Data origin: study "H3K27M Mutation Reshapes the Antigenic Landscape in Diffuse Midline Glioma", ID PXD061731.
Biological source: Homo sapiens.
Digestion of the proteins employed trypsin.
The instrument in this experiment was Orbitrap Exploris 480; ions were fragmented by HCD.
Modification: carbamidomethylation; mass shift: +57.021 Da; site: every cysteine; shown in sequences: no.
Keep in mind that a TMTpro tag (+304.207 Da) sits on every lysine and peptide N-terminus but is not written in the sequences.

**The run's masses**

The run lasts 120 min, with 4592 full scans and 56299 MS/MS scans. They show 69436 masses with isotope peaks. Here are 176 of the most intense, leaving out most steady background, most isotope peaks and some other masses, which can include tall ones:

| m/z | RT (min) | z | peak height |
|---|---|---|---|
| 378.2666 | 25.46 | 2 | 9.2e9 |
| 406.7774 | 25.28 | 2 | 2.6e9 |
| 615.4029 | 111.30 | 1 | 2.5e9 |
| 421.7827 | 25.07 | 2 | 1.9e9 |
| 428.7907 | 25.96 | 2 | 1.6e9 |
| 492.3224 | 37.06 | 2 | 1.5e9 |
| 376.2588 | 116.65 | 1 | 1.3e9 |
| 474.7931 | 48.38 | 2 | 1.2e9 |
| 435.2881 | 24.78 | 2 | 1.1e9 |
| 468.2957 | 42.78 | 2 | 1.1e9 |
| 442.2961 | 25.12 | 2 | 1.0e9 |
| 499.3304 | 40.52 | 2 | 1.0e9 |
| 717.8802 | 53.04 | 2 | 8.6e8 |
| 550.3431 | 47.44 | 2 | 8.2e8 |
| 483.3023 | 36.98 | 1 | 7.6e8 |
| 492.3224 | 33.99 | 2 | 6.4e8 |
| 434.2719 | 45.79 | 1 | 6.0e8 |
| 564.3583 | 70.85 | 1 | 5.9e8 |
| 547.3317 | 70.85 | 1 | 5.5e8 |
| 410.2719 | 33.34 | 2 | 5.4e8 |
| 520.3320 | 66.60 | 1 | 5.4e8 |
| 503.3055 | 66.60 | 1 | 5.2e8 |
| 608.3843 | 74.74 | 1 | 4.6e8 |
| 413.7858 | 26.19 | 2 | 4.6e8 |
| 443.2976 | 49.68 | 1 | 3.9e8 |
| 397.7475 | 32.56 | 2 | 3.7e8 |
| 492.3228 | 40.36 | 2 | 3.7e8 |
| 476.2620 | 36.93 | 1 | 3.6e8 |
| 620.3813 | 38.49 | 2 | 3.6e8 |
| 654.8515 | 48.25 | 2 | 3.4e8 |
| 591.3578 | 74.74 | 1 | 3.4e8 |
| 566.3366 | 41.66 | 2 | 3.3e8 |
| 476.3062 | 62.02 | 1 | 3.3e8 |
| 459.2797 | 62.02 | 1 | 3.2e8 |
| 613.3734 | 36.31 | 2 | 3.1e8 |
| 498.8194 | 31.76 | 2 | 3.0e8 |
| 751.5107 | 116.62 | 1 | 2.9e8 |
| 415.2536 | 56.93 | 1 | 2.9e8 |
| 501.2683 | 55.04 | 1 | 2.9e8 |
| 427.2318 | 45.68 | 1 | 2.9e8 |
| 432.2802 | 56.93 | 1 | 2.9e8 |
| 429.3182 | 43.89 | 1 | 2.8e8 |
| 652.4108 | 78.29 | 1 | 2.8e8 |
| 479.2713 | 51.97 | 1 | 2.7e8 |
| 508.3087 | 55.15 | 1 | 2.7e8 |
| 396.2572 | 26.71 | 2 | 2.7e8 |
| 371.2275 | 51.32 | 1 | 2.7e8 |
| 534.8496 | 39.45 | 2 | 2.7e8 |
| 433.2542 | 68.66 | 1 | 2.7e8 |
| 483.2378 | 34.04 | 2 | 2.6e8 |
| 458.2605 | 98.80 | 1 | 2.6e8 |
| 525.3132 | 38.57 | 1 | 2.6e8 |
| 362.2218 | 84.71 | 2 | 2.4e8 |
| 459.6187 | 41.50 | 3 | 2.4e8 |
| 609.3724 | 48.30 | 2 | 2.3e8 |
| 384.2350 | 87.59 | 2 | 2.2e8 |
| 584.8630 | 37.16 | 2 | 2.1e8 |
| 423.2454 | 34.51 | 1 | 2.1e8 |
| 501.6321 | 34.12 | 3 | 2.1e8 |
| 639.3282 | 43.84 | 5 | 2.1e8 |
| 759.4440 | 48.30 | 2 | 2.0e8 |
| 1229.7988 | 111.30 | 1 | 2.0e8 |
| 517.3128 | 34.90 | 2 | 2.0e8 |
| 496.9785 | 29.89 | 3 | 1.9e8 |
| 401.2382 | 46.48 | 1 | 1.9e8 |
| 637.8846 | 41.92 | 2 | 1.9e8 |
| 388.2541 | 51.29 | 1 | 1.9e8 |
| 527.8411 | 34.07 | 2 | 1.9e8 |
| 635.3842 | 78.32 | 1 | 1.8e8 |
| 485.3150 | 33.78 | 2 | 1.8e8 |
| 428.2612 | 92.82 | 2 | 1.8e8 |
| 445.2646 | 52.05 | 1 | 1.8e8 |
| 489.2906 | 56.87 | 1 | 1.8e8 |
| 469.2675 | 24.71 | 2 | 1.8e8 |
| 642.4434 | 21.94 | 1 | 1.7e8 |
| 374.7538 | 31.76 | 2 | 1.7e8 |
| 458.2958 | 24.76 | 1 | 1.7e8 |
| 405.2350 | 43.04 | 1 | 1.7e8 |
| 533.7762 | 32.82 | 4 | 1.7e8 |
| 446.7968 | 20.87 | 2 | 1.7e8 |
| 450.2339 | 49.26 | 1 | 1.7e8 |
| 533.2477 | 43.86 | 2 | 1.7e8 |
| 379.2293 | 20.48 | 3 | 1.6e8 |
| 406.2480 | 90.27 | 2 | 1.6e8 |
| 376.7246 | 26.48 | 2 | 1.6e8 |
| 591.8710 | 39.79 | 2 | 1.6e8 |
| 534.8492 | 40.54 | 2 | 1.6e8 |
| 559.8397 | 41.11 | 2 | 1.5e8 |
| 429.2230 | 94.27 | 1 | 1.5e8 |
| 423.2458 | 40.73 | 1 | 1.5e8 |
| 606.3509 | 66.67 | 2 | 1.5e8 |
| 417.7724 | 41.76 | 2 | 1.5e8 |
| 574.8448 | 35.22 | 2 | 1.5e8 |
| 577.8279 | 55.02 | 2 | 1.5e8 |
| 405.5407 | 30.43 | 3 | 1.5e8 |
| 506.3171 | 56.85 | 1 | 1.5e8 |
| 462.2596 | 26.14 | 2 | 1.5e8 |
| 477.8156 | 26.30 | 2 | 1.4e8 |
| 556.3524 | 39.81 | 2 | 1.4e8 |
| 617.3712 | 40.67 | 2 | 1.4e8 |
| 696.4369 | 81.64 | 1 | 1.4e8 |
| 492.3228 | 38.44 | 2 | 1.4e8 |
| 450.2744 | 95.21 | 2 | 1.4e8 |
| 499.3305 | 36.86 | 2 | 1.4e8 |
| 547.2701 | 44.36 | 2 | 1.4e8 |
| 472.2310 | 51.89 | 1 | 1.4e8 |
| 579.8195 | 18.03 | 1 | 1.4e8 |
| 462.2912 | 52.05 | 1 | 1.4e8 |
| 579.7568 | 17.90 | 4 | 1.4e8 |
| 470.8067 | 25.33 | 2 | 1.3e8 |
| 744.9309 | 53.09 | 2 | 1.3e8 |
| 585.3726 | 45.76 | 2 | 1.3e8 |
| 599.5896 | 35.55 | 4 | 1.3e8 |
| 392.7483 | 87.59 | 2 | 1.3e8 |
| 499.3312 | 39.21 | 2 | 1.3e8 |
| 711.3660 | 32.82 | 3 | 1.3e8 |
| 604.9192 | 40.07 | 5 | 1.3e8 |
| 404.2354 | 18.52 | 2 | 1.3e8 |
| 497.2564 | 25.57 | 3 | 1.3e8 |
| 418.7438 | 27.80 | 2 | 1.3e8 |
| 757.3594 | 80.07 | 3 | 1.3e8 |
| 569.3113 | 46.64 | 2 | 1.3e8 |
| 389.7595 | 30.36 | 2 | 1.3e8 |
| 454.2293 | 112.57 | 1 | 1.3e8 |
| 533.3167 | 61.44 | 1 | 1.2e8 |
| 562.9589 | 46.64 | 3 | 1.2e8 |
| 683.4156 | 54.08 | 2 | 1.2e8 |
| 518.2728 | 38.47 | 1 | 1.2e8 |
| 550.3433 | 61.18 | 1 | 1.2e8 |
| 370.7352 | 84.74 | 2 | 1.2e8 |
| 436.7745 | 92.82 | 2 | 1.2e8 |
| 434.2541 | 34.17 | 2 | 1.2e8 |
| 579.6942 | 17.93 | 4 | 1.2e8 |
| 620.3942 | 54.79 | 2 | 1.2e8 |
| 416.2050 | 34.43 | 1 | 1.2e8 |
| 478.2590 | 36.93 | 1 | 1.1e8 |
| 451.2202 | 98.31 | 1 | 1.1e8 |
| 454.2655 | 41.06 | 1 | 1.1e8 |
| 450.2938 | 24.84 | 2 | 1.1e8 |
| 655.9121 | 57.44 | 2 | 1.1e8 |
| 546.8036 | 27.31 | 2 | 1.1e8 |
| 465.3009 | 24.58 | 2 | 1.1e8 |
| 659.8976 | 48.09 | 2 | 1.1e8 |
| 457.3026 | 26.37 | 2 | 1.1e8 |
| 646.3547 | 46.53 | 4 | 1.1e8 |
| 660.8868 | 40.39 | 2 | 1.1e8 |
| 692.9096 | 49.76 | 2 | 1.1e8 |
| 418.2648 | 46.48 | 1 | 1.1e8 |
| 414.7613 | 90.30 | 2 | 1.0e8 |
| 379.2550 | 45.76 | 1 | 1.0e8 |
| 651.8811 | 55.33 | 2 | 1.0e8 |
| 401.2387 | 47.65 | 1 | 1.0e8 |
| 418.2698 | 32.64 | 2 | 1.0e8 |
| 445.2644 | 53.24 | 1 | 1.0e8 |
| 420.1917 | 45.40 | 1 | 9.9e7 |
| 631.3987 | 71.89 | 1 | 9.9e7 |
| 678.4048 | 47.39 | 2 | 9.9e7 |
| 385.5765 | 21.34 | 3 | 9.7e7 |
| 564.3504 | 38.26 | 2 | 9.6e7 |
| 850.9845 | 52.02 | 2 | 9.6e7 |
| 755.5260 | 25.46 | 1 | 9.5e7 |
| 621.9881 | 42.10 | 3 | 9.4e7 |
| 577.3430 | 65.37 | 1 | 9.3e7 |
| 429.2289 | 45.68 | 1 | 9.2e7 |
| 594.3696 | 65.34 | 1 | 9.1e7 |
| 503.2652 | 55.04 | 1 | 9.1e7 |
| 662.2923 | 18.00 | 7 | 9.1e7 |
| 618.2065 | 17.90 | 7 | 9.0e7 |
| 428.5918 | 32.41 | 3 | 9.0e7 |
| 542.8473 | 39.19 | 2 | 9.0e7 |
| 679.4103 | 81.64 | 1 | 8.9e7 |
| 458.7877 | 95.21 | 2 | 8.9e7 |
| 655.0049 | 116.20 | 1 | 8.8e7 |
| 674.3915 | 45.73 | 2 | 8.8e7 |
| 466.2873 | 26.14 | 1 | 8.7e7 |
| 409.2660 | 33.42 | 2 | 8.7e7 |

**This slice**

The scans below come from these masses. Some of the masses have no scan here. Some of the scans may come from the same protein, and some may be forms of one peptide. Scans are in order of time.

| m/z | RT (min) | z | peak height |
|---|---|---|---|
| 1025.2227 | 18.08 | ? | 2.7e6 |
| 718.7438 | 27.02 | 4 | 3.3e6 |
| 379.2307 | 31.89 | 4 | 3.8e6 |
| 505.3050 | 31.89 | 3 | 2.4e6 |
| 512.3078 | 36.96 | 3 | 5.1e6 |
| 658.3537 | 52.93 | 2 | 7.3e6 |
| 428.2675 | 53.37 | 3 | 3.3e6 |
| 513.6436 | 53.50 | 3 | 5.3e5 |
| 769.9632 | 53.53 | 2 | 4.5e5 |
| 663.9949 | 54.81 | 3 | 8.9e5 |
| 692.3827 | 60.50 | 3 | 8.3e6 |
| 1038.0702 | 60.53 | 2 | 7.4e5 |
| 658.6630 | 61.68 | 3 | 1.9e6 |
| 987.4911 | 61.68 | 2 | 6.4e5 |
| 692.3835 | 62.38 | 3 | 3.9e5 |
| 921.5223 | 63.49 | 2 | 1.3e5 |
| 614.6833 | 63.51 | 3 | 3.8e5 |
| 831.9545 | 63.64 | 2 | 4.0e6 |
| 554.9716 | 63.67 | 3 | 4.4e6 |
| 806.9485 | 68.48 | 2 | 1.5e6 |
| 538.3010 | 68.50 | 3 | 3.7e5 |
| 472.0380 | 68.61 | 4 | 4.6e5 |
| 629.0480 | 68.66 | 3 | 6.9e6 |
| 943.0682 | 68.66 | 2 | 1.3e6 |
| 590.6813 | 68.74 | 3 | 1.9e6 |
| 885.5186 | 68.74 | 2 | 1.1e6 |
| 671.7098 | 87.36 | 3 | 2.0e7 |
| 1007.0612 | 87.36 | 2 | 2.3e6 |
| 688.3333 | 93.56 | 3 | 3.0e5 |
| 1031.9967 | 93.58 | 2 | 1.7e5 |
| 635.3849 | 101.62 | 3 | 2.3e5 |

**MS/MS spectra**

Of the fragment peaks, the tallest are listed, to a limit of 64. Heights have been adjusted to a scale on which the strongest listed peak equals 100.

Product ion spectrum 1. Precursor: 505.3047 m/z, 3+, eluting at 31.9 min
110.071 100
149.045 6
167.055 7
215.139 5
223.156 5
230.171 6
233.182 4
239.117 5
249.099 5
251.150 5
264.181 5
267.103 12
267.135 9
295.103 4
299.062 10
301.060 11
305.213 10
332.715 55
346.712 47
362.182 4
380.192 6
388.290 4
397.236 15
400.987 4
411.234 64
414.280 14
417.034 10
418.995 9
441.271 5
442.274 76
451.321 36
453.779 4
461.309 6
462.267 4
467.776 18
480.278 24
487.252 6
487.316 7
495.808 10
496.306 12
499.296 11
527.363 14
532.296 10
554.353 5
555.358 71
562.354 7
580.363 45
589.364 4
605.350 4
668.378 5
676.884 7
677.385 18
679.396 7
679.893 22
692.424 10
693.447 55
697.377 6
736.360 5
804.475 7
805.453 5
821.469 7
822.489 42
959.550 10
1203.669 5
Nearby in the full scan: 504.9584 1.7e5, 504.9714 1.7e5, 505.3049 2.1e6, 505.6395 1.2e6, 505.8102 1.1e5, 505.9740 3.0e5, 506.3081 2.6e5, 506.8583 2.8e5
Candidate: HIHELEK (confidence 0.99)
Assigned peaks:
| m/z | ion |
|---|---|
| 110.071 | immonium H |
| 223.156 | int IH-CO |
| 251.150 | int IH |
| 305.213 | intact tag |
| 346.712 | b3++ |
| 362.182 | int IHE-H2O |
| 380.192 | int IHE |
| 411.234 | b4++ |
| 414.280 | a1 |
| 442.274 | b1 |
| 451.321 | y1 |
| 467.776 | b5++ |
| 480.278 | y5++ |
| 499.296 | precursor-H2O+++ |
| 527.363 | a2 |
| 532.296 | b6++ |
| 555.358 | b2 |
| 562.354 | y2-H2O |
| 580.363 | y2 |
| 692.424 | b3 |
| 693.447 | y3 |
| 804.475 | y4-H2O |
| 822.489 | y4 |
| 959.550 | y5 |

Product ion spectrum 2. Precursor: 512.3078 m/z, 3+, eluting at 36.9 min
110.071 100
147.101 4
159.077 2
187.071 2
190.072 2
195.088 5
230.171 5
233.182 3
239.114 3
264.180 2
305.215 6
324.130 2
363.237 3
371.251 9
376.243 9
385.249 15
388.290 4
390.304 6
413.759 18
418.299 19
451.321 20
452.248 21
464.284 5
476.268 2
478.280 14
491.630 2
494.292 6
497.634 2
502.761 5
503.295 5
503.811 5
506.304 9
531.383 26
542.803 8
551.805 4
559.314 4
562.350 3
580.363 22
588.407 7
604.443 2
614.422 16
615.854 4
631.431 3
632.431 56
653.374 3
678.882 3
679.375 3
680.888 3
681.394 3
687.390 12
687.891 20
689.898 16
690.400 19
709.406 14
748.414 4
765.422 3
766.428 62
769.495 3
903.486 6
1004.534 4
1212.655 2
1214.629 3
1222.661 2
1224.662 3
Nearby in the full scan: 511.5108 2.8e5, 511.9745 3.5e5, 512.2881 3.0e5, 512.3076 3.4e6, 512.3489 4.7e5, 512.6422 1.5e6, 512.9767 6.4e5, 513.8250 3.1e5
Candidate: IITHGEEK (confidence 0.99)
Assigned peaks:
| m/z | ion |
|---|---|
| 110.071 | immonium H |
| 159.077 | int GE-CO |
| 187.071 | int GE |
| 195.088 | int HG |
| 239.114 | int TH |
| 305.215 | intact tag |
| 324.130 | int HGE |
| 376.243 | b4-H2O++ |
| 385.249 | b4++ |
| 390.304 | a1 |
| 413.759 | b5++ |
| 418.299 | b1 |
| 451.321 | y1 |
| 452.248 | y5++ |
| 478.280 | b6++ |
| 506.304 | precursor-H2O+++ |
| 531.383 | b2 |
| 542.803 | b7++ |
| 559.314 | y7++ |
| 562.350 | y2-H2O |
| 580.363 | y2 |
| 614.422 | b3-H2O |
| 632.431 | b3 |
| 709.406 | y3 |
| 748.414 | y4-H2O |
| 766.428 | y4 |
| 769.495 | b4 |
| 903.486 | y5 |
| 1004.534 | y6 |

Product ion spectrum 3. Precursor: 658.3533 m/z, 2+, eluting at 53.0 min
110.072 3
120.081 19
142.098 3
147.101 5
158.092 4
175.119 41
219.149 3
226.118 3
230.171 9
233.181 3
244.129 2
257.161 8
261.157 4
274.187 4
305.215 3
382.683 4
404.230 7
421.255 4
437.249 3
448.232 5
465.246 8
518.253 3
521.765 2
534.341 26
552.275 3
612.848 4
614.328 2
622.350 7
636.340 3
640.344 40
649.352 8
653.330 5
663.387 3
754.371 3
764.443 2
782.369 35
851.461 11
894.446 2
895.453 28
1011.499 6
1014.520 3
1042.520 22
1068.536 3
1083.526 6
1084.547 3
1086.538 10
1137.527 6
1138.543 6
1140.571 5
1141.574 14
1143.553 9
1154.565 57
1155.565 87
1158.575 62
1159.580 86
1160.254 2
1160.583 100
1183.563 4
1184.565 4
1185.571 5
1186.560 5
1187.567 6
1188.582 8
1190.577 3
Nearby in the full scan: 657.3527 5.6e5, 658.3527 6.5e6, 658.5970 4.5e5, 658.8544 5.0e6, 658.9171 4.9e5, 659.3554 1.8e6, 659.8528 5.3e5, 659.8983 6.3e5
Candidate: CSTELFVR (confidence 0.99)
Assigned peaks:
| m/z | ion |
|---|---|
| 120.081 | immonium F |
| 158.092 | y1-NH3 |
| 175.119 | y1 |
| 257.161 | y2-NH3 |
| 274.187 | y2 |
| 305.215 | intact tag |
| 404.230 | y3-NH3 |
| 421.255 | y3 |
| 437.249 | a1 |
| 465.246 | b1 |
| 534.341 | y4 |
| 552.275 | b2 |
| 649.352 | precursor-H2O++ |
| 653.330 | b3 |
| 663.387 | y5 |
| 754.371 | a4 |
| 782.369 | b4 |
| 851.461 | y7 |
| 895.453 | b5 |
| 1014.520 | a6 |
| 1042.520 | b6 |

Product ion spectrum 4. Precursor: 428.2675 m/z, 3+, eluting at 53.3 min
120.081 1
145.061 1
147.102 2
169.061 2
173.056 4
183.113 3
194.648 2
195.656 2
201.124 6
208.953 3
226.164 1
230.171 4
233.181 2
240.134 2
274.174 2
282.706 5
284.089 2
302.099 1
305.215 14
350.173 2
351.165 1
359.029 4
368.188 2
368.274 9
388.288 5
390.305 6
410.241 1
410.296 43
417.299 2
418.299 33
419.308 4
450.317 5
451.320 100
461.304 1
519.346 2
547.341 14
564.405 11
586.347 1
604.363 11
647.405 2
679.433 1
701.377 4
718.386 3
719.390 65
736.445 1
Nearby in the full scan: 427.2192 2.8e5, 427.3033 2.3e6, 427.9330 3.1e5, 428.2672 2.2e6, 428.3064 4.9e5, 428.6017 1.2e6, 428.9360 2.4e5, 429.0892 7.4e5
Candidate: IQGATGK (confidence 0.35); or ITGANAK (confidence 0.10); or none of these (confidence 0.55)
Another sequence also explains some of the peaks.
Assigned peaks, assuming the first:
| m/z | ion |
|---|---|
| 226.164 | y1++ |
| 305.215 | intact tag |
| 390.305 | a1 |
| 418.299 | b1 |
| 419.308 | b1 isotope |
| 451.320 | y1 |
| 586.347 | b3-NH3 |

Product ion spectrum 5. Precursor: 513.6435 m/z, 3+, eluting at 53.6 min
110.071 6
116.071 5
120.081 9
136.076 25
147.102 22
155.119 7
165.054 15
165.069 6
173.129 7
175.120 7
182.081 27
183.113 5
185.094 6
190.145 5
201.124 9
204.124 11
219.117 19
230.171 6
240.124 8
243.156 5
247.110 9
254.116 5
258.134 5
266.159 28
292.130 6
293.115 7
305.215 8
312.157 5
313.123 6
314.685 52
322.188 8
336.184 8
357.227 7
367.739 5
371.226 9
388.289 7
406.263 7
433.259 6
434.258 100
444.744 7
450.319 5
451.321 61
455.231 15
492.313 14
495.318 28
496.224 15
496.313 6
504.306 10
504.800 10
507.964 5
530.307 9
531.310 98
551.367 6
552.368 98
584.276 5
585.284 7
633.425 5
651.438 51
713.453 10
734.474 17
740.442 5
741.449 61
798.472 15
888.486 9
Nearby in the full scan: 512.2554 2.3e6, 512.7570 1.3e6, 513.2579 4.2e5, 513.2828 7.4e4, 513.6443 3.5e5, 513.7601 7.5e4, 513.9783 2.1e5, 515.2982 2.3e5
Candidate: EPPIM[Oxidation]VTK (confidence 0.99)
Assigned peaks:
| m/z | ion |
|---|---|
| 173.129 | int VT-CO |
| 183.113 | int VT-H2O |
| 201.124 | int VT |
| 219.117 | int M[Oxidation]V-CO |
| 247.110 | int M[Oxidation]V |
| 305.215 | intact tag |
| 406.263 | a1 |
| 434.258 | b1 |
| 451.321 | y1 |
| 455.231 | int PPIM[Oxidation] |
| 492.313 | precursor-CH4SO+++ |
| 507.964 | precursor-NH3+++ |
| 531.310 | b2 |
| 552.368 | y2 |
| 633.425 | y3-H2O |
| 651.438 | y3 |
| 713.453 | a4 |
| 734.474 | y4-CH4SO |
| 741.449 | b4 |
| 798.472 | y4 |
| 888.486 | b5 |

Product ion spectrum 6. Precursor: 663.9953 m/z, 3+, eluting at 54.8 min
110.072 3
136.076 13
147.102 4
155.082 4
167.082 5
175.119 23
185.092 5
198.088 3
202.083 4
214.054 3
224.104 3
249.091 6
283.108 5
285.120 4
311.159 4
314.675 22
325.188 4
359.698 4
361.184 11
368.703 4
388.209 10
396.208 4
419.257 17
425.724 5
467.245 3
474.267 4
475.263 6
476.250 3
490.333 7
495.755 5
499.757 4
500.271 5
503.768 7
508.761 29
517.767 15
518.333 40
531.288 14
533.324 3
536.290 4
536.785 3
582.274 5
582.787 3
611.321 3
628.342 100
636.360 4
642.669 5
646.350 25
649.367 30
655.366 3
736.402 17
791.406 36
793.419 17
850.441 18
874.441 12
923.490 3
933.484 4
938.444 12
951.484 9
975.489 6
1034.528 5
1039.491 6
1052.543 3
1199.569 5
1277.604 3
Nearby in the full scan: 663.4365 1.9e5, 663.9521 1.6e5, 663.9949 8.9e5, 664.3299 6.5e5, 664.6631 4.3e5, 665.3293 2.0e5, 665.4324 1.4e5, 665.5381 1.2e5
Candidate: NVMSGGTTM[Oxidation]YPGIADR (confidence 0.99)
Assigned peaks:
| m/z | ion |
|---|---|
| 136.076 | immonium Y |
| 155.082 | int PG |
| 175.119 | y1 |
| 202.083 | int SGG |
| 249.091 | int TM[Oxidation] |
| 314.675 | y6++ |
| 361.184 | y3 |
| 396.208 | y7++ |
| 419.257 | b1 |
| 474.267 | y4 |
| 490.333 | a2 |
| 518.333 | b2 |
| 531.288 | y5 |
| 611.321 | y6-NH3 |
| 628.342 | y6 |
| 642.669 | precursor-CH4SO+++ |
| 649.367 | b3 |
| 736.402 | b4 |
| 791.406 | y7 |
| 793.419 | b5 |
| 850.441 | b6 |
| 874.441 | y8-CH4SO |
| 923.490 | a7 |
| 933.484 | b7-H2O |
| 938.444 | y8 |
| 951.484 | b7 |
| 975.489 | y9-CH4SO |
| 1034.528 | b8-H2O |
| 1039.491 | y9 |
| 1052.543 | b8 |
| 1199.569 | b9 |
| 1277.604 | y13-CH4SO |

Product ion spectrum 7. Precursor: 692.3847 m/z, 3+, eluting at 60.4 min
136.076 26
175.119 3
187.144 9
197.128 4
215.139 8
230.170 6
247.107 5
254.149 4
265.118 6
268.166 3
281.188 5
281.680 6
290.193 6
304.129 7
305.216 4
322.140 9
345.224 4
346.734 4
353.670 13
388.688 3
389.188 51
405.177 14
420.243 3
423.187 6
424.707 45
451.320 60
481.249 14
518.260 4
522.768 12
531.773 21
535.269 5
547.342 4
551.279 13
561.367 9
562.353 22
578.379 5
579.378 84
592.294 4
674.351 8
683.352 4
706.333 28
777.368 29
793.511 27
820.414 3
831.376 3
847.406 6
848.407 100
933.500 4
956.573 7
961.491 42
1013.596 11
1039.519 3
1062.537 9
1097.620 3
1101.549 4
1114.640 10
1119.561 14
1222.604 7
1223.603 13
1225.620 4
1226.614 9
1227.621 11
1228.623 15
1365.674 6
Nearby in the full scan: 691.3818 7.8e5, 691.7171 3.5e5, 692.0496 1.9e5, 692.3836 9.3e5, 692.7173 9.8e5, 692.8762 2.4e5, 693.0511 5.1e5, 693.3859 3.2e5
Candidate: DDGNAAITGYTIQK (confidence 0.99)
Assigned peaks:
| m/z | ion |
|---|---|
| 136.076 | immonium Y |
| 187.144 | int IT-CO |
| 197.128 | int IT-H2O |
| 215.139 | int IT |
| 247.107 | int YT-H2O |
| 265.118 | int YT |
| 281.680 | y2-NH3++ |
| 290.193 | y2++ |
| 304.129 | int TGY-H2O |
| 305.216 | intact tag |
| 322.140 | int TGY |
| 346.734 | y3++ |
| 420.243 | b1 |
| 423.187 | int TGYT |
| 451.320 | y1 |
| 535.269 | b2 |
| 561.367 | y2-H2O |
| 562.353 | y2-NH3 |
| 579.378 | y2 |
| 592.294 | b3 |
| 706.333 | b4 |
| 777.368 | b5 |
| 793.511 | y4 |
| 820.414 | a6 |
| 831.376 | b6-NH3 |
| 848.407 | b6 |
| 933.500 | a7 |
| 956.573 | y5 |
| 961.491 | b7 |
| 1013.596 | y6 |
| 1062.537 | b8 |
| 1097.620 | y7-NH3 |
| 1101.549 | b9-H2O |
| 1114.640 | y7 |
| 1119.561 | b9 |

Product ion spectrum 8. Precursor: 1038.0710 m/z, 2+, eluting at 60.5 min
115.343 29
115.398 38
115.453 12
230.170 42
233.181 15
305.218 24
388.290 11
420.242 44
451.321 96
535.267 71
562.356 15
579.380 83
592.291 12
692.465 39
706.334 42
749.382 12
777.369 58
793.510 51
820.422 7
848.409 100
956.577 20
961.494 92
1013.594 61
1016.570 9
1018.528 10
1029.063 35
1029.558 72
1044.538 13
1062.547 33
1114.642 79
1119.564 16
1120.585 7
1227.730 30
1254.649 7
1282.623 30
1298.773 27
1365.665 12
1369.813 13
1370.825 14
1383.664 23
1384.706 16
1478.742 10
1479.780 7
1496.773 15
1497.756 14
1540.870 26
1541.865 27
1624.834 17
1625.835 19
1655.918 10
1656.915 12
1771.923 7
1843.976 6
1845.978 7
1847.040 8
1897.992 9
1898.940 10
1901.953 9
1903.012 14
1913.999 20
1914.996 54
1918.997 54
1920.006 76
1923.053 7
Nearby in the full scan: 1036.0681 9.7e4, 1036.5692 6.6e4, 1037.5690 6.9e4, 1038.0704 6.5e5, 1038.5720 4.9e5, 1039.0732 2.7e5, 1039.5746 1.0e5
Same neutral mass as scan 7, at another charge and at about the same time. The peaks in common include scan 7's b8, b9, y1, y2, y4, y5, y6 and y7.
Candidate: DDGNAAITGYTIQK (confidence 0.99)
Assigned peaks:
| m/z | ion |
|---|---|
| 305.218 | intact tag |
| 420.242 | b1 |
| 451.321 | y1 |
| 535.267 | b2 |
| 562.356 | y2-NH3 |
| 579.380 | y2 |
| 592.291 | b3 |
| 692.465 | y3 |
| 706.334 | b4 |
| 749.382 | a5 |
| 777.369 | b5 |
| 793.510 | y4 |
| 820.422 | a6 |
| 848.409 | b6 |
| 956.577 | y5 |
| 961.494 | b7 |
| 1013.594 | y6 |
| 1029.063 | precursor-H2O++ |
| 1029.558 | precursor-NH3++ |
| 1044.538 | b8-H2O |
| 1062.547 | b8 |
| 1114.642 | y7 |
| 1119.564 | b9 |
| 1120.585 | b9 isotope |
| 1227.730 | y8 |
| 1282.623 | b10 |
| 1298.773 | y9 |
| 1365.665 | b11-H2O |
| 1369.813 | y10 |
| 1370.825 | y10 isotope |
| 1383.664 | b11 |
| 1478.742 | b12-H2O |
| 1496.773 | b12 |
| 1497.756 | b12 isotope |
| 1540.870 | y12 |
| 1541.865 | y12 isotope |
| 1624.834 | b13 |
| 1625.835 | b13 isotope |
| 1655.918 | y13 |
| 1656.915 | y13 isotope |

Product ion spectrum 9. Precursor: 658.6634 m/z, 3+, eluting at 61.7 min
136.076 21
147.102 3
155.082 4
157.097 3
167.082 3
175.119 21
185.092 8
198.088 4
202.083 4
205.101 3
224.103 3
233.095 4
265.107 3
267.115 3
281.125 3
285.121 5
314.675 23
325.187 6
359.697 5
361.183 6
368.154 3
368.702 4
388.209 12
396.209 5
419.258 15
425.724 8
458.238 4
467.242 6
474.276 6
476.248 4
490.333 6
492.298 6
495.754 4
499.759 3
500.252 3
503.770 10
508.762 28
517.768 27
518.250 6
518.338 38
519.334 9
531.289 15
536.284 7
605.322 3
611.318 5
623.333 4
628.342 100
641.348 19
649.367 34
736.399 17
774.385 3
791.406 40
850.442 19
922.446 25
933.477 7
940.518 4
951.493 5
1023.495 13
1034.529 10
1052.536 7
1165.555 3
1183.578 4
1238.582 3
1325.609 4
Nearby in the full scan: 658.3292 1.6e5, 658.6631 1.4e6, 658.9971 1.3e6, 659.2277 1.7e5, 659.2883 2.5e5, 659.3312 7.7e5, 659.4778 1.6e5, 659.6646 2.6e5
Relative to scan 6, this peptide measures about 16.00 Da lighter. The peaks in common include that scan's b8, y1, y3, y5, y6, y6++, y7 and y7++. Moved by the same mass: scan 6's b9 to 1183.578, y8 to 922.446, y9 to 1023.495.
Candidate: NVMSGGTTMYPGIADR (confidence 0.99)
Assigned peaks:
| m/z | ion |
|---|---|
| 136.076 | immonium Y |
| 155.082 | int PG |
| 175.119 | y1 |
| 202.083 | int SGG |
| 205.101 | int TM-CO |
| 233.095 | int TM |
| 314.675 | y6++ |
| 361.183 | y3 |
| 396.209 | y7++ |
| 419.258 | b1 |
| 490.333 | a2 |
| 531.289 | y5 |
| 611.318 | y6-NH3 |
| 628.342 | y6 |
| 649.367 | b3 |
| 736.399 | b4 |
| 774.385 | y7-NH3 |
| 791.406 | y7 |
| 850.442 | b6 |
| 922.446 | y8 |
| 933.477 | b7-H2O |
| 951.493 | b7 |
| 1023.495 | y9 |
| 1034.529 | b8-H2O |
| 1052.536 | b8 |
| 1183.578 | b9 |
| 1238.582 | y12 |
| 1325.609 | y13 |

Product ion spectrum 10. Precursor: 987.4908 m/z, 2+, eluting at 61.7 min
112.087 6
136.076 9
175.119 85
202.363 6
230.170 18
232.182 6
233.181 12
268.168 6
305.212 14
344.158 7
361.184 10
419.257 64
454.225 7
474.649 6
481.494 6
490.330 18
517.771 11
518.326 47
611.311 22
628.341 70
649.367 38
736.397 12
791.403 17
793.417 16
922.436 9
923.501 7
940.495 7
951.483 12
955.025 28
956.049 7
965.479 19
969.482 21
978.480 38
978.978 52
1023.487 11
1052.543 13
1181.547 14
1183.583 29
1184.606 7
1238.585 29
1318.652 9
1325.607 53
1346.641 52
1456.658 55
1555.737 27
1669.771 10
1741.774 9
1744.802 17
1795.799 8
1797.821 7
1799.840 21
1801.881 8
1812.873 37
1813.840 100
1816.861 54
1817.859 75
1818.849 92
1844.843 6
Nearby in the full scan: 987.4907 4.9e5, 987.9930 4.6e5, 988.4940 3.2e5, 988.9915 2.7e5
Same neutral mass as scan 9, in a different charge state and at about the same time. Shared peaks include scan 9's y1, y3, y6, y7, y8, y9, y12 and y13.
Candidate: NVMSGGTTMYPGIADR (confidence 0.99)
Assigned peaks:
| m/z | ion |
|---|---|
| 112.087 | immonium R-NH3 |
| 136.076 | immonium Y |
| 175.119 | y1 |
| 268.168 | int PGI |
| 305.212 | intact tag |
| 344.158 | y3-NH3 |
| 361.184 | y3 |
| 419.257 | b1 |
| 454.225 | int PGIAD |
| 490.330 | a2 |
| 518.326 | b2 |
| 611.311 | y6-NH3 |
| 628.341 | y6 |
| 649.367 | b3 |
| 736.397 | b4 |
| 791.403 | y7 |
| 793.417 | b5 |
| 922.436 | y8 |
| 923.501 | a7 |
| 951.483 | b7 |
| 978.480 | precursor-H2O++ |
| 978.978 | precursor-NH3++ |
| 1023.487 | y9 |
| 1052.543 | b8 |
| 1181.547 | y11 |
| 1183.583 | b9 |
| 1238.585 | y12 |
| 1318.652 | a10 |
| 1325.607 | y13 |
| 1346.641 | b10 |
| 1456.658 | y14 |
| 1555.737 | y15 |
| 1799.840 | b15 |

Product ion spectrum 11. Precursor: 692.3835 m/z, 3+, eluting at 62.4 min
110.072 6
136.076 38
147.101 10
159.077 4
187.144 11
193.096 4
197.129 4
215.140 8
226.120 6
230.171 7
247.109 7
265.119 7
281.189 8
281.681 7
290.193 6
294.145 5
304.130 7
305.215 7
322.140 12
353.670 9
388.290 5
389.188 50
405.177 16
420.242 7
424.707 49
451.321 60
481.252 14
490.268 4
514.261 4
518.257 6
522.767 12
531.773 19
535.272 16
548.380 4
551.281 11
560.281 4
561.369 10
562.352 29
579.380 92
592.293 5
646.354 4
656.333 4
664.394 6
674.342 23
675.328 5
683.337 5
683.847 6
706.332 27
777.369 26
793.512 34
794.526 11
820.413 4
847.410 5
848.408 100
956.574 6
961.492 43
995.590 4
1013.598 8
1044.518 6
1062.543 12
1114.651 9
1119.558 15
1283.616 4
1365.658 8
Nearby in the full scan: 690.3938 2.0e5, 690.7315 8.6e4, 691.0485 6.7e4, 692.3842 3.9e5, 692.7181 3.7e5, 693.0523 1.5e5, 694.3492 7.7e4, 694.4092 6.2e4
The same neutral mass as scan 8, at another charge, but 2 min later. Shared peaks include scan 8's b8, b9, y1, y2, y4, y5, y6 and y7.
Candidate: DDGNAAITGYTIQK (confidence 0.99)
Assigned peaks:
| m/z | ion |
|---|---|
| 136.076 | immonium Y |
| 159.077 | int TG |
| 187.144 | int IT-CO |
| 197.129 | int IT-H2O |
| 215.140 | int IT |
| 247.109 | int YT-H2O |
| 265.119 | int YT |
| 281.681 | y2-NH3++ |
| 290.193 | y2++ |
| 304.130 | int TGY-H2O |
| 305.215 | intact tag |
| 322.140 | int TGY |
| 420.242 | b1 |
| 451.321 | y1 |
| 535.272 | b2 |
| 561.369 | y2-H2O |
| 562.352 | y2-NH3 |
| 579.380 | y2 |
| 592.293 | b3 |
| 706.332 | b4 |
| 777.369 | b5 |
| 793.512 | y4 |
| 794.526 | y4 isotope |
| 820.413 | a6 |
| 848.408 | b6 |
| 956.574 | y5 |
| 961.492 | b7 |
| 995.590 | y6-H2O |
| 1013.598 | y6 |
| 1062.543 | b8 |
| 1114.651 | y7 |
| 1119.558 | b9 |
| 1365.658 | b11-H2O |

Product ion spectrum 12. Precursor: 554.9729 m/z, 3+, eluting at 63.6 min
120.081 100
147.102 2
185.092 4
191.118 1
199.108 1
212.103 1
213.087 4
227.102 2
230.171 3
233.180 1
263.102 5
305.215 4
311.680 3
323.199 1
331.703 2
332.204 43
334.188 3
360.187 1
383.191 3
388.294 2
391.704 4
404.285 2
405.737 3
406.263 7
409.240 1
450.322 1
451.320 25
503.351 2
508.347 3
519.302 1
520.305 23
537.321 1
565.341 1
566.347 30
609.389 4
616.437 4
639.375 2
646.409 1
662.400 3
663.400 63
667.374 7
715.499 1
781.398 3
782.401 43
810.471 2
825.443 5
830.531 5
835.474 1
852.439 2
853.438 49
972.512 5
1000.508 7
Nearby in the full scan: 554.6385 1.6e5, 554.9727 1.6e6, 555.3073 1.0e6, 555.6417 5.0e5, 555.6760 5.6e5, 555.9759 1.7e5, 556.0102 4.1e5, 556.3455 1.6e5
Candidate: TNFDAFPDK (confidence 0.99)
Assigned peaks:
| m/z | ion |
|---|---|
| 120.081 | immonium F |
| 185.092 | int PD-CO |
| 213.087 | int PD |
| 263.102 | int FD |
| 305.215 | intact tag |
| 323.199 | y3-H2O++ |
| 332.204 | y3++ |
| 405.737 | y4++ |
| 406.263 | b1 |
| 451.320 | y1 |
| 520.305 | b2 |
| 566.347 | y2 |
| 639.375 | a3 |
| 663.400 | y3 |
| 667.374 | b3 |
| 782.401 | b4 |
| 810.471 | y4 |
| 825.443 | a5 |
| 853.438 | b5 |
| 972.512 | a6 |
| 1000.508 | b6 |

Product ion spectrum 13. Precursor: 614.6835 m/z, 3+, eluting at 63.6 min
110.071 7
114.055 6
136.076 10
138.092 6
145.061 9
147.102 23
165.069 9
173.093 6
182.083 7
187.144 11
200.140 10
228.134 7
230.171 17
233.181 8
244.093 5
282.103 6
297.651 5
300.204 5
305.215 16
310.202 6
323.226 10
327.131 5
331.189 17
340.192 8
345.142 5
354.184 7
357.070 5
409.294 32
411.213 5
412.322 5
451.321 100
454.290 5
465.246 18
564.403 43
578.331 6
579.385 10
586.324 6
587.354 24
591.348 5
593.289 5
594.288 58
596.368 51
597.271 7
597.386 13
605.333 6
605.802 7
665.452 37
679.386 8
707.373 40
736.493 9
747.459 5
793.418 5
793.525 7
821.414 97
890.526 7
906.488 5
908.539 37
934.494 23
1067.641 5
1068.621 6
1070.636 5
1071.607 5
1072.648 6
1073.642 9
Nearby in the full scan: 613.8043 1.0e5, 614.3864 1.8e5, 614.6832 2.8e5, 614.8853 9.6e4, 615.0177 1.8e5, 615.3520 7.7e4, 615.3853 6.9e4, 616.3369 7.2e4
Candidate: CEININ[Deamidated]GATLK (confidence 0.90)
Assigned peaks:
| m/z | ion |
|---|---|
| 173.093 | int AT |
| 200.140 | int IN-CO |
| 228.134 | int IN |
| 244.093 | int N[Deamidated]GA |
| 305.215 | intact tag |
| 345.142 | int N[Deamidated]GAT |
| 451.321 | y1 |
| 465.246 | b1 |
| 564.403 | y2 |
| 594.288 | b2 |
| 665.452 | y3 |
| 707.373 | b3 |
| 736.493 | y4 |
| 793.418 | a4 |
| 821.414 | b4 |
| 890.526 | y6-H2O |
| 908.539 | y6 |
| 934.494 | b5 |

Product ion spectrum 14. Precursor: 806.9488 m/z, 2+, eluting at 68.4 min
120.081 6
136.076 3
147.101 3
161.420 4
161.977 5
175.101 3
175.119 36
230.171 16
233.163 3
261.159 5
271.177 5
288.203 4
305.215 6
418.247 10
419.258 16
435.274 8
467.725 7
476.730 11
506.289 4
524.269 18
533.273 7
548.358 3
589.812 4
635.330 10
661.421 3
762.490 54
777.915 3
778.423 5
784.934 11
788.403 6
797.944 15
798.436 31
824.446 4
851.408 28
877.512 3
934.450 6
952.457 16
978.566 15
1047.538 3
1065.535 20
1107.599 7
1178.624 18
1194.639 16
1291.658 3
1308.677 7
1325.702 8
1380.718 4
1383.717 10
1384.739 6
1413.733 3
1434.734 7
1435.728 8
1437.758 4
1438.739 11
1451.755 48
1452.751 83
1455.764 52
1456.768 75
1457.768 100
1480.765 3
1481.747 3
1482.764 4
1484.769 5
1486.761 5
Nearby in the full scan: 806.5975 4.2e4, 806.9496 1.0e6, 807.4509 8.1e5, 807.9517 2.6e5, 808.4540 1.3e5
Candidate: NSETDTIIFIR (confidence 0.99)
Assigned peaks:
| m/z | ion |
|---|---|
| 120.081 | immonium F |
| 175.119 | y1 |
| 271.177 | y2-NH3 |
| 288.203 | y2 |
| 305.215 | intact tag |
| 418.247 | y3-NH3 |
| 419.258 | b1 |
| 435.274 | y3 |
| 506.289 | b2 |
| 548.358 | y4 |
| 635.330 | b3 |
| 762.490 | y6 |
| 797.944 | precursor-H2O++ |
| 798.436 | precursor-NH3++ |
| 851.408 | b5 |
| 877.512 | y7 |
| 934.450 | b6-H2O |
| 952.457 | b6 |
| 978.566 | y8 |
| 1047.538 | b7-H2O |
| 1065.535 | b7 |
| 1107.599 | y9 |
| 1178.624 | b8 |
| 1194.639 | y10 |
| 1308.677 | b9-NH3 |
| 1325.702 | b9 |

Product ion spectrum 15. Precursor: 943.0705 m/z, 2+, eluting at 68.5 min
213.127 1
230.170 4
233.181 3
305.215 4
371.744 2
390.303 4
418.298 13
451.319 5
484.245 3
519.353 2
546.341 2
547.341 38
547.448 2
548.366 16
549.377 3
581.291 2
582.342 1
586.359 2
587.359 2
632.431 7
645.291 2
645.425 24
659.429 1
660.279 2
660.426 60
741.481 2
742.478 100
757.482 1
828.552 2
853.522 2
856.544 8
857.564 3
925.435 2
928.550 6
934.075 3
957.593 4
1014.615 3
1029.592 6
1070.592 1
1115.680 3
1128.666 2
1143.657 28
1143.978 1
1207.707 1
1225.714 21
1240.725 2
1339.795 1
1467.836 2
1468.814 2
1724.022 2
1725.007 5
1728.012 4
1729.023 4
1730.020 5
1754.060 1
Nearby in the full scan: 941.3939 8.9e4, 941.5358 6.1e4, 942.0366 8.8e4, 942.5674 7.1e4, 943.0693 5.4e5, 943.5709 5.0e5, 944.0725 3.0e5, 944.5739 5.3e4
Candidate: LEIPISGEPPPK (confidence 0.99)
Assigned peaks:
| m/z | ion |
|---|---|
| 305.215 | intact tag |
| 390.303 | a1 |
| 418.298 | b1 |
| 451.319 | y1 |
| 484.245 | int PISGE |
| 547.341 | b2 |
| 581.291 | int PISGEP |
| 632.431 | a3 |
| 645.425 | y3 |
| 660.426 | b3 |
| 742.478 | y4 |
| 757.482 | b4 |
| 928.550 | y6 |
| 957.593 | b6 |
| 1014.615 | b7 |
| 1128.666 | y8 |
| 1143.657 | b8 |
| 1207.707 | y9-H2O |
| 1225.714 | y9 |
| 1467.836 | y11 |

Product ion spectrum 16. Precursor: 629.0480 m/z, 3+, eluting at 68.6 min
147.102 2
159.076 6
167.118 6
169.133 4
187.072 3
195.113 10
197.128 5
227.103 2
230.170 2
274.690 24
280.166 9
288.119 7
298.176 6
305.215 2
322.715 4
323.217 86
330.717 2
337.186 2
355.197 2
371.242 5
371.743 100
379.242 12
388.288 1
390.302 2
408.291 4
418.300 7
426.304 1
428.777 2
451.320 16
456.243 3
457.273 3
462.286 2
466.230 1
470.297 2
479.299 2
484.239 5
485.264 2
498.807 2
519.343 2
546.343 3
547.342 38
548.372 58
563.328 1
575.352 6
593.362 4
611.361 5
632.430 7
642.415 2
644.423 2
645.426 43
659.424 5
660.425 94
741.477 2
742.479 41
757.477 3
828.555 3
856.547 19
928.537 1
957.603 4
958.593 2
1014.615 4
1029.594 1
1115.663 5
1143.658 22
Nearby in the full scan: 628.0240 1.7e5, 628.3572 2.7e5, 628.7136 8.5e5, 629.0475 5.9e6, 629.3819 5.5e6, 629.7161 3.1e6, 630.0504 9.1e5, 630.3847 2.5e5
Same neutral mass as scan 15, in a different charge state and at about the same time. Recurring here: that scan's b4, b6, b7, b8, y1, y3, y4 and y6.
Candidate: LEIPISGEPPPK (confidence 0.99)
Assigned peaks:
| m/z | ion |
|---|---|
| 159.076 | int GE-CO |
| 167.118 | int PP-CO |
| 187.072 | int GE |
| 195.113 | int PP |
| 227.103 | int EP |
| 274.690 | y2++ |
| 280.166 | int PIS-H2O |
| 298.176 | int PIS |
| 305.215 | intact tag |
| 323.217 | y3++ |
| 355.197 | int PISG |
| 371.743 | y4++ |
| 390.302 | a1 |
| 418.300 | b1 |
| 451.320 | y1 |
| 484.239 | int PISGE |
| 519.343 | a2 |
| 547.342 | b2 |
| 548.372 | y2 |
| 632.430 | a3 |
| 642.415 | b3-H2O |
| 645.426 | y3 |
| 660.425 | b3 |
| 742.479 | y4 |
| 757.477 | b4 |
| 928.537 | y6 |
| 957.603 | b6 |
| 958.593 | b6 isotope |
| 1014.615 | b7 |
| 1115.663 | a8 |
| 1143.658 | b8 |

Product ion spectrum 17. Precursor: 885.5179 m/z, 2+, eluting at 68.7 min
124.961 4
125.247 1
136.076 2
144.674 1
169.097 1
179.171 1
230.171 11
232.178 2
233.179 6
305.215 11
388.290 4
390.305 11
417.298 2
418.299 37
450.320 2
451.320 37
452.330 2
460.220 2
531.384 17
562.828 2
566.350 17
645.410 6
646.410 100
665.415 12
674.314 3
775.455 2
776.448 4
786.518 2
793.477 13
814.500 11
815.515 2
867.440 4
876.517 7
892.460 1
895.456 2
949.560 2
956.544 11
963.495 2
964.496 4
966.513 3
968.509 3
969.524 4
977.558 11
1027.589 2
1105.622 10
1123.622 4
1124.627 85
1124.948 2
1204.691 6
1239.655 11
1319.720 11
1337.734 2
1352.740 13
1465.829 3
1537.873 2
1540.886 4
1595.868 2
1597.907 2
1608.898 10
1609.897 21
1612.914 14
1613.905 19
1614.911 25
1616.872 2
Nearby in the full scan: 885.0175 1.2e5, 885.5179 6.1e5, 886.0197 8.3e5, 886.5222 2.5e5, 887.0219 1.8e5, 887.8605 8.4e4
Candidate: ILDPAYQVDK (confidence 0.99)
Assigned peaks:
| m/z | ion |
|---|---|
| 136.076 | immonium Y |
| 169.097 | int PA |
| 305.215 | intact tag |
| 390.305 | a1 |
| 418.299 | b1 |
| 451.320 | y1 |
| 452.330 | y1 isotope |
| 460.220 | int PAYQ |
| 531.384 | b2 |
| 566.350 | y2 |
| 646.410 | b3 |
| 665.415 | y3 |
| 674.314 | int PAYQVD |
| 775.455 | y4-H2O |
| 776.448 | y4-NH3 |
| 793.477 | y4 |
| 814.500 | b5 |
| 815.515 | b5 isotope |
| 876.517 | precursor-H2O++ |
| 949.560 | a6 |
| 956.544 | y5 |
| 977.558 | b6 |
| 1105.622 | b7 |
| 1124.627 | y7 |
| 1204.691 | b8 |
| 1239.655 | y8 |
| 1319.720 | b9 |
| 1352.740 | y9 |

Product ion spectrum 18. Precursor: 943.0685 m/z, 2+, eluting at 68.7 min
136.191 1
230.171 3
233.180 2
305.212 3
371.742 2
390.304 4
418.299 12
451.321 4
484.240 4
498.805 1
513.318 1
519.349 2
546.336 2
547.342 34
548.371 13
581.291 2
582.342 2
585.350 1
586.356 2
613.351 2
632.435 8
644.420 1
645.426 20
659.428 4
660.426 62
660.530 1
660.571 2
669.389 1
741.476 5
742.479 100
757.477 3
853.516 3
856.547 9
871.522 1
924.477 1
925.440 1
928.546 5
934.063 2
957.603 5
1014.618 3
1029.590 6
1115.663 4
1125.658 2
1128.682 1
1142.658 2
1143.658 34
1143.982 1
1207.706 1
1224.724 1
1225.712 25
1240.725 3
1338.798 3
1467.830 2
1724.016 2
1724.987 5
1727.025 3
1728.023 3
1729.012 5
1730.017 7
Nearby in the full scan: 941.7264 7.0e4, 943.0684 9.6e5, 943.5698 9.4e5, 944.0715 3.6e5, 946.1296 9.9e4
The same neutral mass as scan 16, at another charge and at about the same time. Shared peaks include scan 16's b6, b7, b8, y1, y2, y3, y4 and y6.
Candidate: LEIPISGEPPPK (confidence 0.99)
Assigned peaks:
| m/z | ion |
|---|---|
| 305.212 | intact tag |
| 390.304 | a1 |
| 418.299 | b1 |
| 451.321 | y1 |
| 484.240 | int PISGE |
| 519.349 | a2 |
| 547.342 | b2 |
| 548.371 | y2 |
| 581.291 | int PISGEP |
| 632.435 | a3 |
| 645.426 | y3 |
| 660.426 | b3 |
| 742.479 | y4 |
| 757.477 | b4 |
| 853.516 | y5-H2O |
| 871.522 | y5 |
| 928.546 | y6 |
| 934.063 | precursor-H2O++ |
| 957.603 | b6 |
| 1014.618 | b7 |
| 1115.663 | a8 |
| 1125.658 | b8-H2O |
| 1143.658 | b8 |
| 1207.706 | y9-H2O |
| 1225.712 | y9 |
| 1338.798 | y10 |
| 1467.830 | y11 |

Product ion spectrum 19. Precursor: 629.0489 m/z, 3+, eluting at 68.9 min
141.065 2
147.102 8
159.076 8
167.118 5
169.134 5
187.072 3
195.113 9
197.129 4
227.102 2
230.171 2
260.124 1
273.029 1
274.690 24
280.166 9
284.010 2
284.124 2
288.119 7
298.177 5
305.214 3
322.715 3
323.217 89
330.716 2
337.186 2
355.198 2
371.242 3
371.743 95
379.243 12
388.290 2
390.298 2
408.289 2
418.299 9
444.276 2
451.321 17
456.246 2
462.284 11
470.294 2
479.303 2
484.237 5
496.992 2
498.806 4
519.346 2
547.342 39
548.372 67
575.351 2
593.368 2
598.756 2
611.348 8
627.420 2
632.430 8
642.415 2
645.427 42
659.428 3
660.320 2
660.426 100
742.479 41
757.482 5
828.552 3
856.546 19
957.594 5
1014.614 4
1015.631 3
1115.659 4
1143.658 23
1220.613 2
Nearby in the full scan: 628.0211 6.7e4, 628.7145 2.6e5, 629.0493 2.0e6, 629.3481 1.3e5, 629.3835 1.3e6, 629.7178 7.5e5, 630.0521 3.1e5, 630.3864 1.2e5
Same neutral mass as scan 15, at another charge and at about the same time. The peaks in common include that scan's b3, b4, b6, b7, b8, y1, y3 and y4.
Candidate: LEIPISGEPPPK (confidence 0.99)
Assigned peaks:
| m/z | ion |
|---|---|
| 159.076 | int GE-CO |
| 167.118 | int PP-CO |
| 187.072 | int GE |
| 195.113 | int PP |
| 227.102 | int EP |
| 274.690 | y2++ |
| 280.166 | int PIS-H2O |
| 284.124 | int GEP |
| 298.177 | int PIS |
| 305.214 | intact tag |
| 323.217 | y3++ |
| 355.198 | int PISG |
| 371.743 | y4++ |
| 418.299 | b1 |
| 451.321 | y1 |
| 484.237 | int PISGE |
| 519.346 | a2 |
| 547.342 | b2 |
| 548.372 | y2 |
| 627.420 | y3-H2O |
| 632.430 | a3 |
| 642.415 | b3-H2O |
| 645.427 | y3 |
| 660.426 | b3 |
| 742.479 | y4 |
| 757.482 | b4 |
| 957.594 | b6 |
| 1014.614 | b7 |
| 1015.631 | b7 isotope |
| 1115.659 | a8 |
| 1143.658 | b8 |

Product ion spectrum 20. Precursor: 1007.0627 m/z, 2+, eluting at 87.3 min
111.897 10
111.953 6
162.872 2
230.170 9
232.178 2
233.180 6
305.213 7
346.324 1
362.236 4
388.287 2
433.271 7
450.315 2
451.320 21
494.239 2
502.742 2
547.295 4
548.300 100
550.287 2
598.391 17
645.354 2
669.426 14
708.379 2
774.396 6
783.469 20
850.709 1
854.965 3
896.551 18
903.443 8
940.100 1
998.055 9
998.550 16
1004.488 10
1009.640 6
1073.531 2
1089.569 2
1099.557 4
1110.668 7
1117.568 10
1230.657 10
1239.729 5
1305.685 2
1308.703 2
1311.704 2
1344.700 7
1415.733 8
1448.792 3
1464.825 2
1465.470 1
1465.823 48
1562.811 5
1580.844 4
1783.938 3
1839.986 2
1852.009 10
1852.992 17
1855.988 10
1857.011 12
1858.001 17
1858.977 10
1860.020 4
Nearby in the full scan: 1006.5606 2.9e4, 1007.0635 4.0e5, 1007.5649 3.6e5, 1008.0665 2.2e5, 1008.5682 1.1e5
Candidate: GADPEETILNAFK (confidence 0.99)
Assigned peaks:
| m/z | ion |
|---|---|
| 305.213 | intact tag |
| 362.236 | b1 |
| 433.271 | b2 |
| 451.320 | y1 |
| 548.300 | b3 |
| 598.391 | y2 |
| 645.354 | b4 |
| 669.426 | y3 |
| 774.396 | b5 |
| 783.469 | y4 |
| 896.551 | y5 |
| 903.443 | b6 |
| 998.055 | precursor-H2O++ |
| 998.550 | precursor-NH3++ |
| 1004.488 | b7 |
| 1009.640 | y6 |
| 1089.569 | a8 |
| 1099.557 | b8-H2O |
| 1117.568 | b8 |
| 1230.657 | b9 |
| 1239.729 | y8 |
| 1344.700 | b10 |
| 1415.733 | b11 |
| 1448.792 | y10-NH3 |
| 1465.823 | y10 |
| 1562.811 | b12 |
| 1580.844 | y11 |

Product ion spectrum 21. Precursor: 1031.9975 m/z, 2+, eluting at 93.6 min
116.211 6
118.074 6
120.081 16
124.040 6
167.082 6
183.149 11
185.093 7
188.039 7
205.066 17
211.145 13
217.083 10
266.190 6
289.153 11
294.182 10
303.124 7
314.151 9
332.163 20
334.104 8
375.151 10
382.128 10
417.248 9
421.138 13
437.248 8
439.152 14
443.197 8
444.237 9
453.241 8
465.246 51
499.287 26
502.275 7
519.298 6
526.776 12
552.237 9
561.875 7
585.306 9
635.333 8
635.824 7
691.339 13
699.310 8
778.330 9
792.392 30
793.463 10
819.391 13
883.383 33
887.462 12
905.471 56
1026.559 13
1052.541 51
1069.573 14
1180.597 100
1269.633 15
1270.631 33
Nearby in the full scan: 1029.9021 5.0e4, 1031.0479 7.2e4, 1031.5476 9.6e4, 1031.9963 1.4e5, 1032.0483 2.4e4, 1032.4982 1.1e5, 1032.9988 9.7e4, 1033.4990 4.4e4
Candidate: CPETLFQPSFIGM[Oxidation]ES (confidence 0.99)
Assigned peaks:
| m/z | ion |
|---|---|
| 120.081 | immonium F |
| 167.082 | int PS-H2O |
| 185.093 | int PS |
| 205.066 | int GM[Oxidation] |
| 217.083 | y2-H2O |
| 314.151 | int PSF-H2O |
| 332.163 | int PSF |
| 334.104 | int GM[Oxidation]E |
| 375.151 | y4-CH4SO |
| 382.128 | y3 |
| 421.138 | y4-H2O |
| 437.248 | a1 |
| 439.152 | y4 |
| 465.246 | b1 |
| 502.275 | int PSFIG |
| 552.237 | y5 |
| 691.339 | b3 |
| 699.310 | y6 |
| 792.392 | b4 |
| 819.391 | y8-CH4SO |
| 883.383 | y8 |
| 887.462 | b5-H2O |
| 905.471 | b5 |
| 1052.541 | b6 |
| 1180.597 | b7 |

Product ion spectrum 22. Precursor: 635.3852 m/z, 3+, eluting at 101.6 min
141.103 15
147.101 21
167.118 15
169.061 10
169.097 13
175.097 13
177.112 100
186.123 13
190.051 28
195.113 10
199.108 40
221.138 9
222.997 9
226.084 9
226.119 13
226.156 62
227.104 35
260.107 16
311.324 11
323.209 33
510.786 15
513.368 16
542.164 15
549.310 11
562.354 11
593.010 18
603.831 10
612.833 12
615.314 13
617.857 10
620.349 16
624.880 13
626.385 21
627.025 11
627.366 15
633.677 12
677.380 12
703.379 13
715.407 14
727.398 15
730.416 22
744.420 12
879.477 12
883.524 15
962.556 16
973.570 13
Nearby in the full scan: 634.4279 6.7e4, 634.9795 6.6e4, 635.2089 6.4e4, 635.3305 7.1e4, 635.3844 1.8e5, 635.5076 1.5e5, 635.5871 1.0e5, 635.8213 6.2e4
Candidate: unidentified

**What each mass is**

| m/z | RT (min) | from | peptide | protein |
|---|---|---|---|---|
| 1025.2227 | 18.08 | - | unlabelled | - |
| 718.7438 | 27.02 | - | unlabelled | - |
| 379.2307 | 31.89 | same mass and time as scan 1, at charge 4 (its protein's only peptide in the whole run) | HIHELEK | MYH4 (rests on one peptide) |
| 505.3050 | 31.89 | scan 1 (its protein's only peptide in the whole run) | HIHELEK | MYH4 (rests on one peptide) |
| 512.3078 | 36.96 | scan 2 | IITHGEEK | MYL2 |
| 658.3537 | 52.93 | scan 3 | CSTELFVR | MYBPC1 |
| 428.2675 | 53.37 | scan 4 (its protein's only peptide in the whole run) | IQGATGK (only a guess) | RALGAPB, if the peptide is right (rests on one peptide) |
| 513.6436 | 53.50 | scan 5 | EPPIM[Oxidation]VTK | MYBPC1 |
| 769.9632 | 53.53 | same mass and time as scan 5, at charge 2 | EPPIM[Oxidation]VTK | MYBPC1 |
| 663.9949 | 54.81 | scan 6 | NVMSGGTTM[Oxidation]YPGIADR | ACTA1 |
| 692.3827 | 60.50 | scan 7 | DDGNAAITGYTIQK | MYBPC1 |
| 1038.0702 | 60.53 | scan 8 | DDGNAAITGYTIQK | MYBPC1 |
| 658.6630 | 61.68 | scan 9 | NVMSGGTTMYPGIADR | ACTA1 |
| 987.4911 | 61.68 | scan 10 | NVMSGGTTMYPGIADR | ACTA1 |
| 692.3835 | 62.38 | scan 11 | DDGNAAITGYTIQK | MYBPC1 |
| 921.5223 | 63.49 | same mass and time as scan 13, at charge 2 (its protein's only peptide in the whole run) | CEININ[Deamidated]GATLK | FBN1 (rests on one peptide) |
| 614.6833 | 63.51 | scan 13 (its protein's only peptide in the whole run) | CEININ[Deamidated]GATLK | FBN1 (rests on one peptide) |
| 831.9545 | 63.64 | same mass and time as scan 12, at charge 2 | TNFDAFPDK | PYGM |
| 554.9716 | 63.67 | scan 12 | TNFDAFPDK | PYGM |
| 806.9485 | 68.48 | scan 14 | NSETDTIIFIR | MYBPC1 |
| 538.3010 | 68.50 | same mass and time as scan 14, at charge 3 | NSETDTIIFIR | MYBPC1 |
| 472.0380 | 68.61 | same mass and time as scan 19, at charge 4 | LEIPISGEPPPK | MYBPC1 |
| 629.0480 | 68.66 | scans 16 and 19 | LEIPISGEPPPK | MYBPC1 |
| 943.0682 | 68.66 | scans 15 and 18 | LEIPISGEPPPK | MYBPC1 |
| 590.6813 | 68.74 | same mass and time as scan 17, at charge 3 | ILDPAYQVDK | MYBPC1 |
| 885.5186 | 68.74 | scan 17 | ILDPAYQVDK | MYBPC1 |
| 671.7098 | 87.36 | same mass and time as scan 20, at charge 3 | GADPEETILNAFK | MYL2 |
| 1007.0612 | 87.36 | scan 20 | GADPEETILNAFK | MYL2 |
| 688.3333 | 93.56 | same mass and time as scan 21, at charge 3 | CPETLFQPSFIGM[Oxidation]ES | ACTA1 (or a close relative) |
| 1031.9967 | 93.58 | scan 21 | CPETLFQPSFIGM[Oxidation]ES | ACTA1 (or a close relative) |
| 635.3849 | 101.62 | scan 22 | unlabelled | - |

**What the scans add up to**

- Scans 2 and 20: 2 peptides of Myosin regulatory light chain 2, ventricular/cardiac muscle isoform (MYL2, P10916). These scans cover residues 92-104 and 158-165 of its 166 residues.
- Scans 3, 5, 7, 8, 11, 14, 15, 16, 17, 18 and 19: 6 peptides of Myosin-binding protein C, slow-type (MYBPC1, Q00872). These scans cover residues 257-266, 331-346, 545-556, 889-899 and 957-970 of its 1141 residues.
- Scans 6, 9, 10 and 21: 2 peptides of Actin, alpha skeletal muscle (ACTA1, P68133). These scans cover residues 259-273 and 299-314 of its 377 residues. 1 of the peptides could also come from a close relative.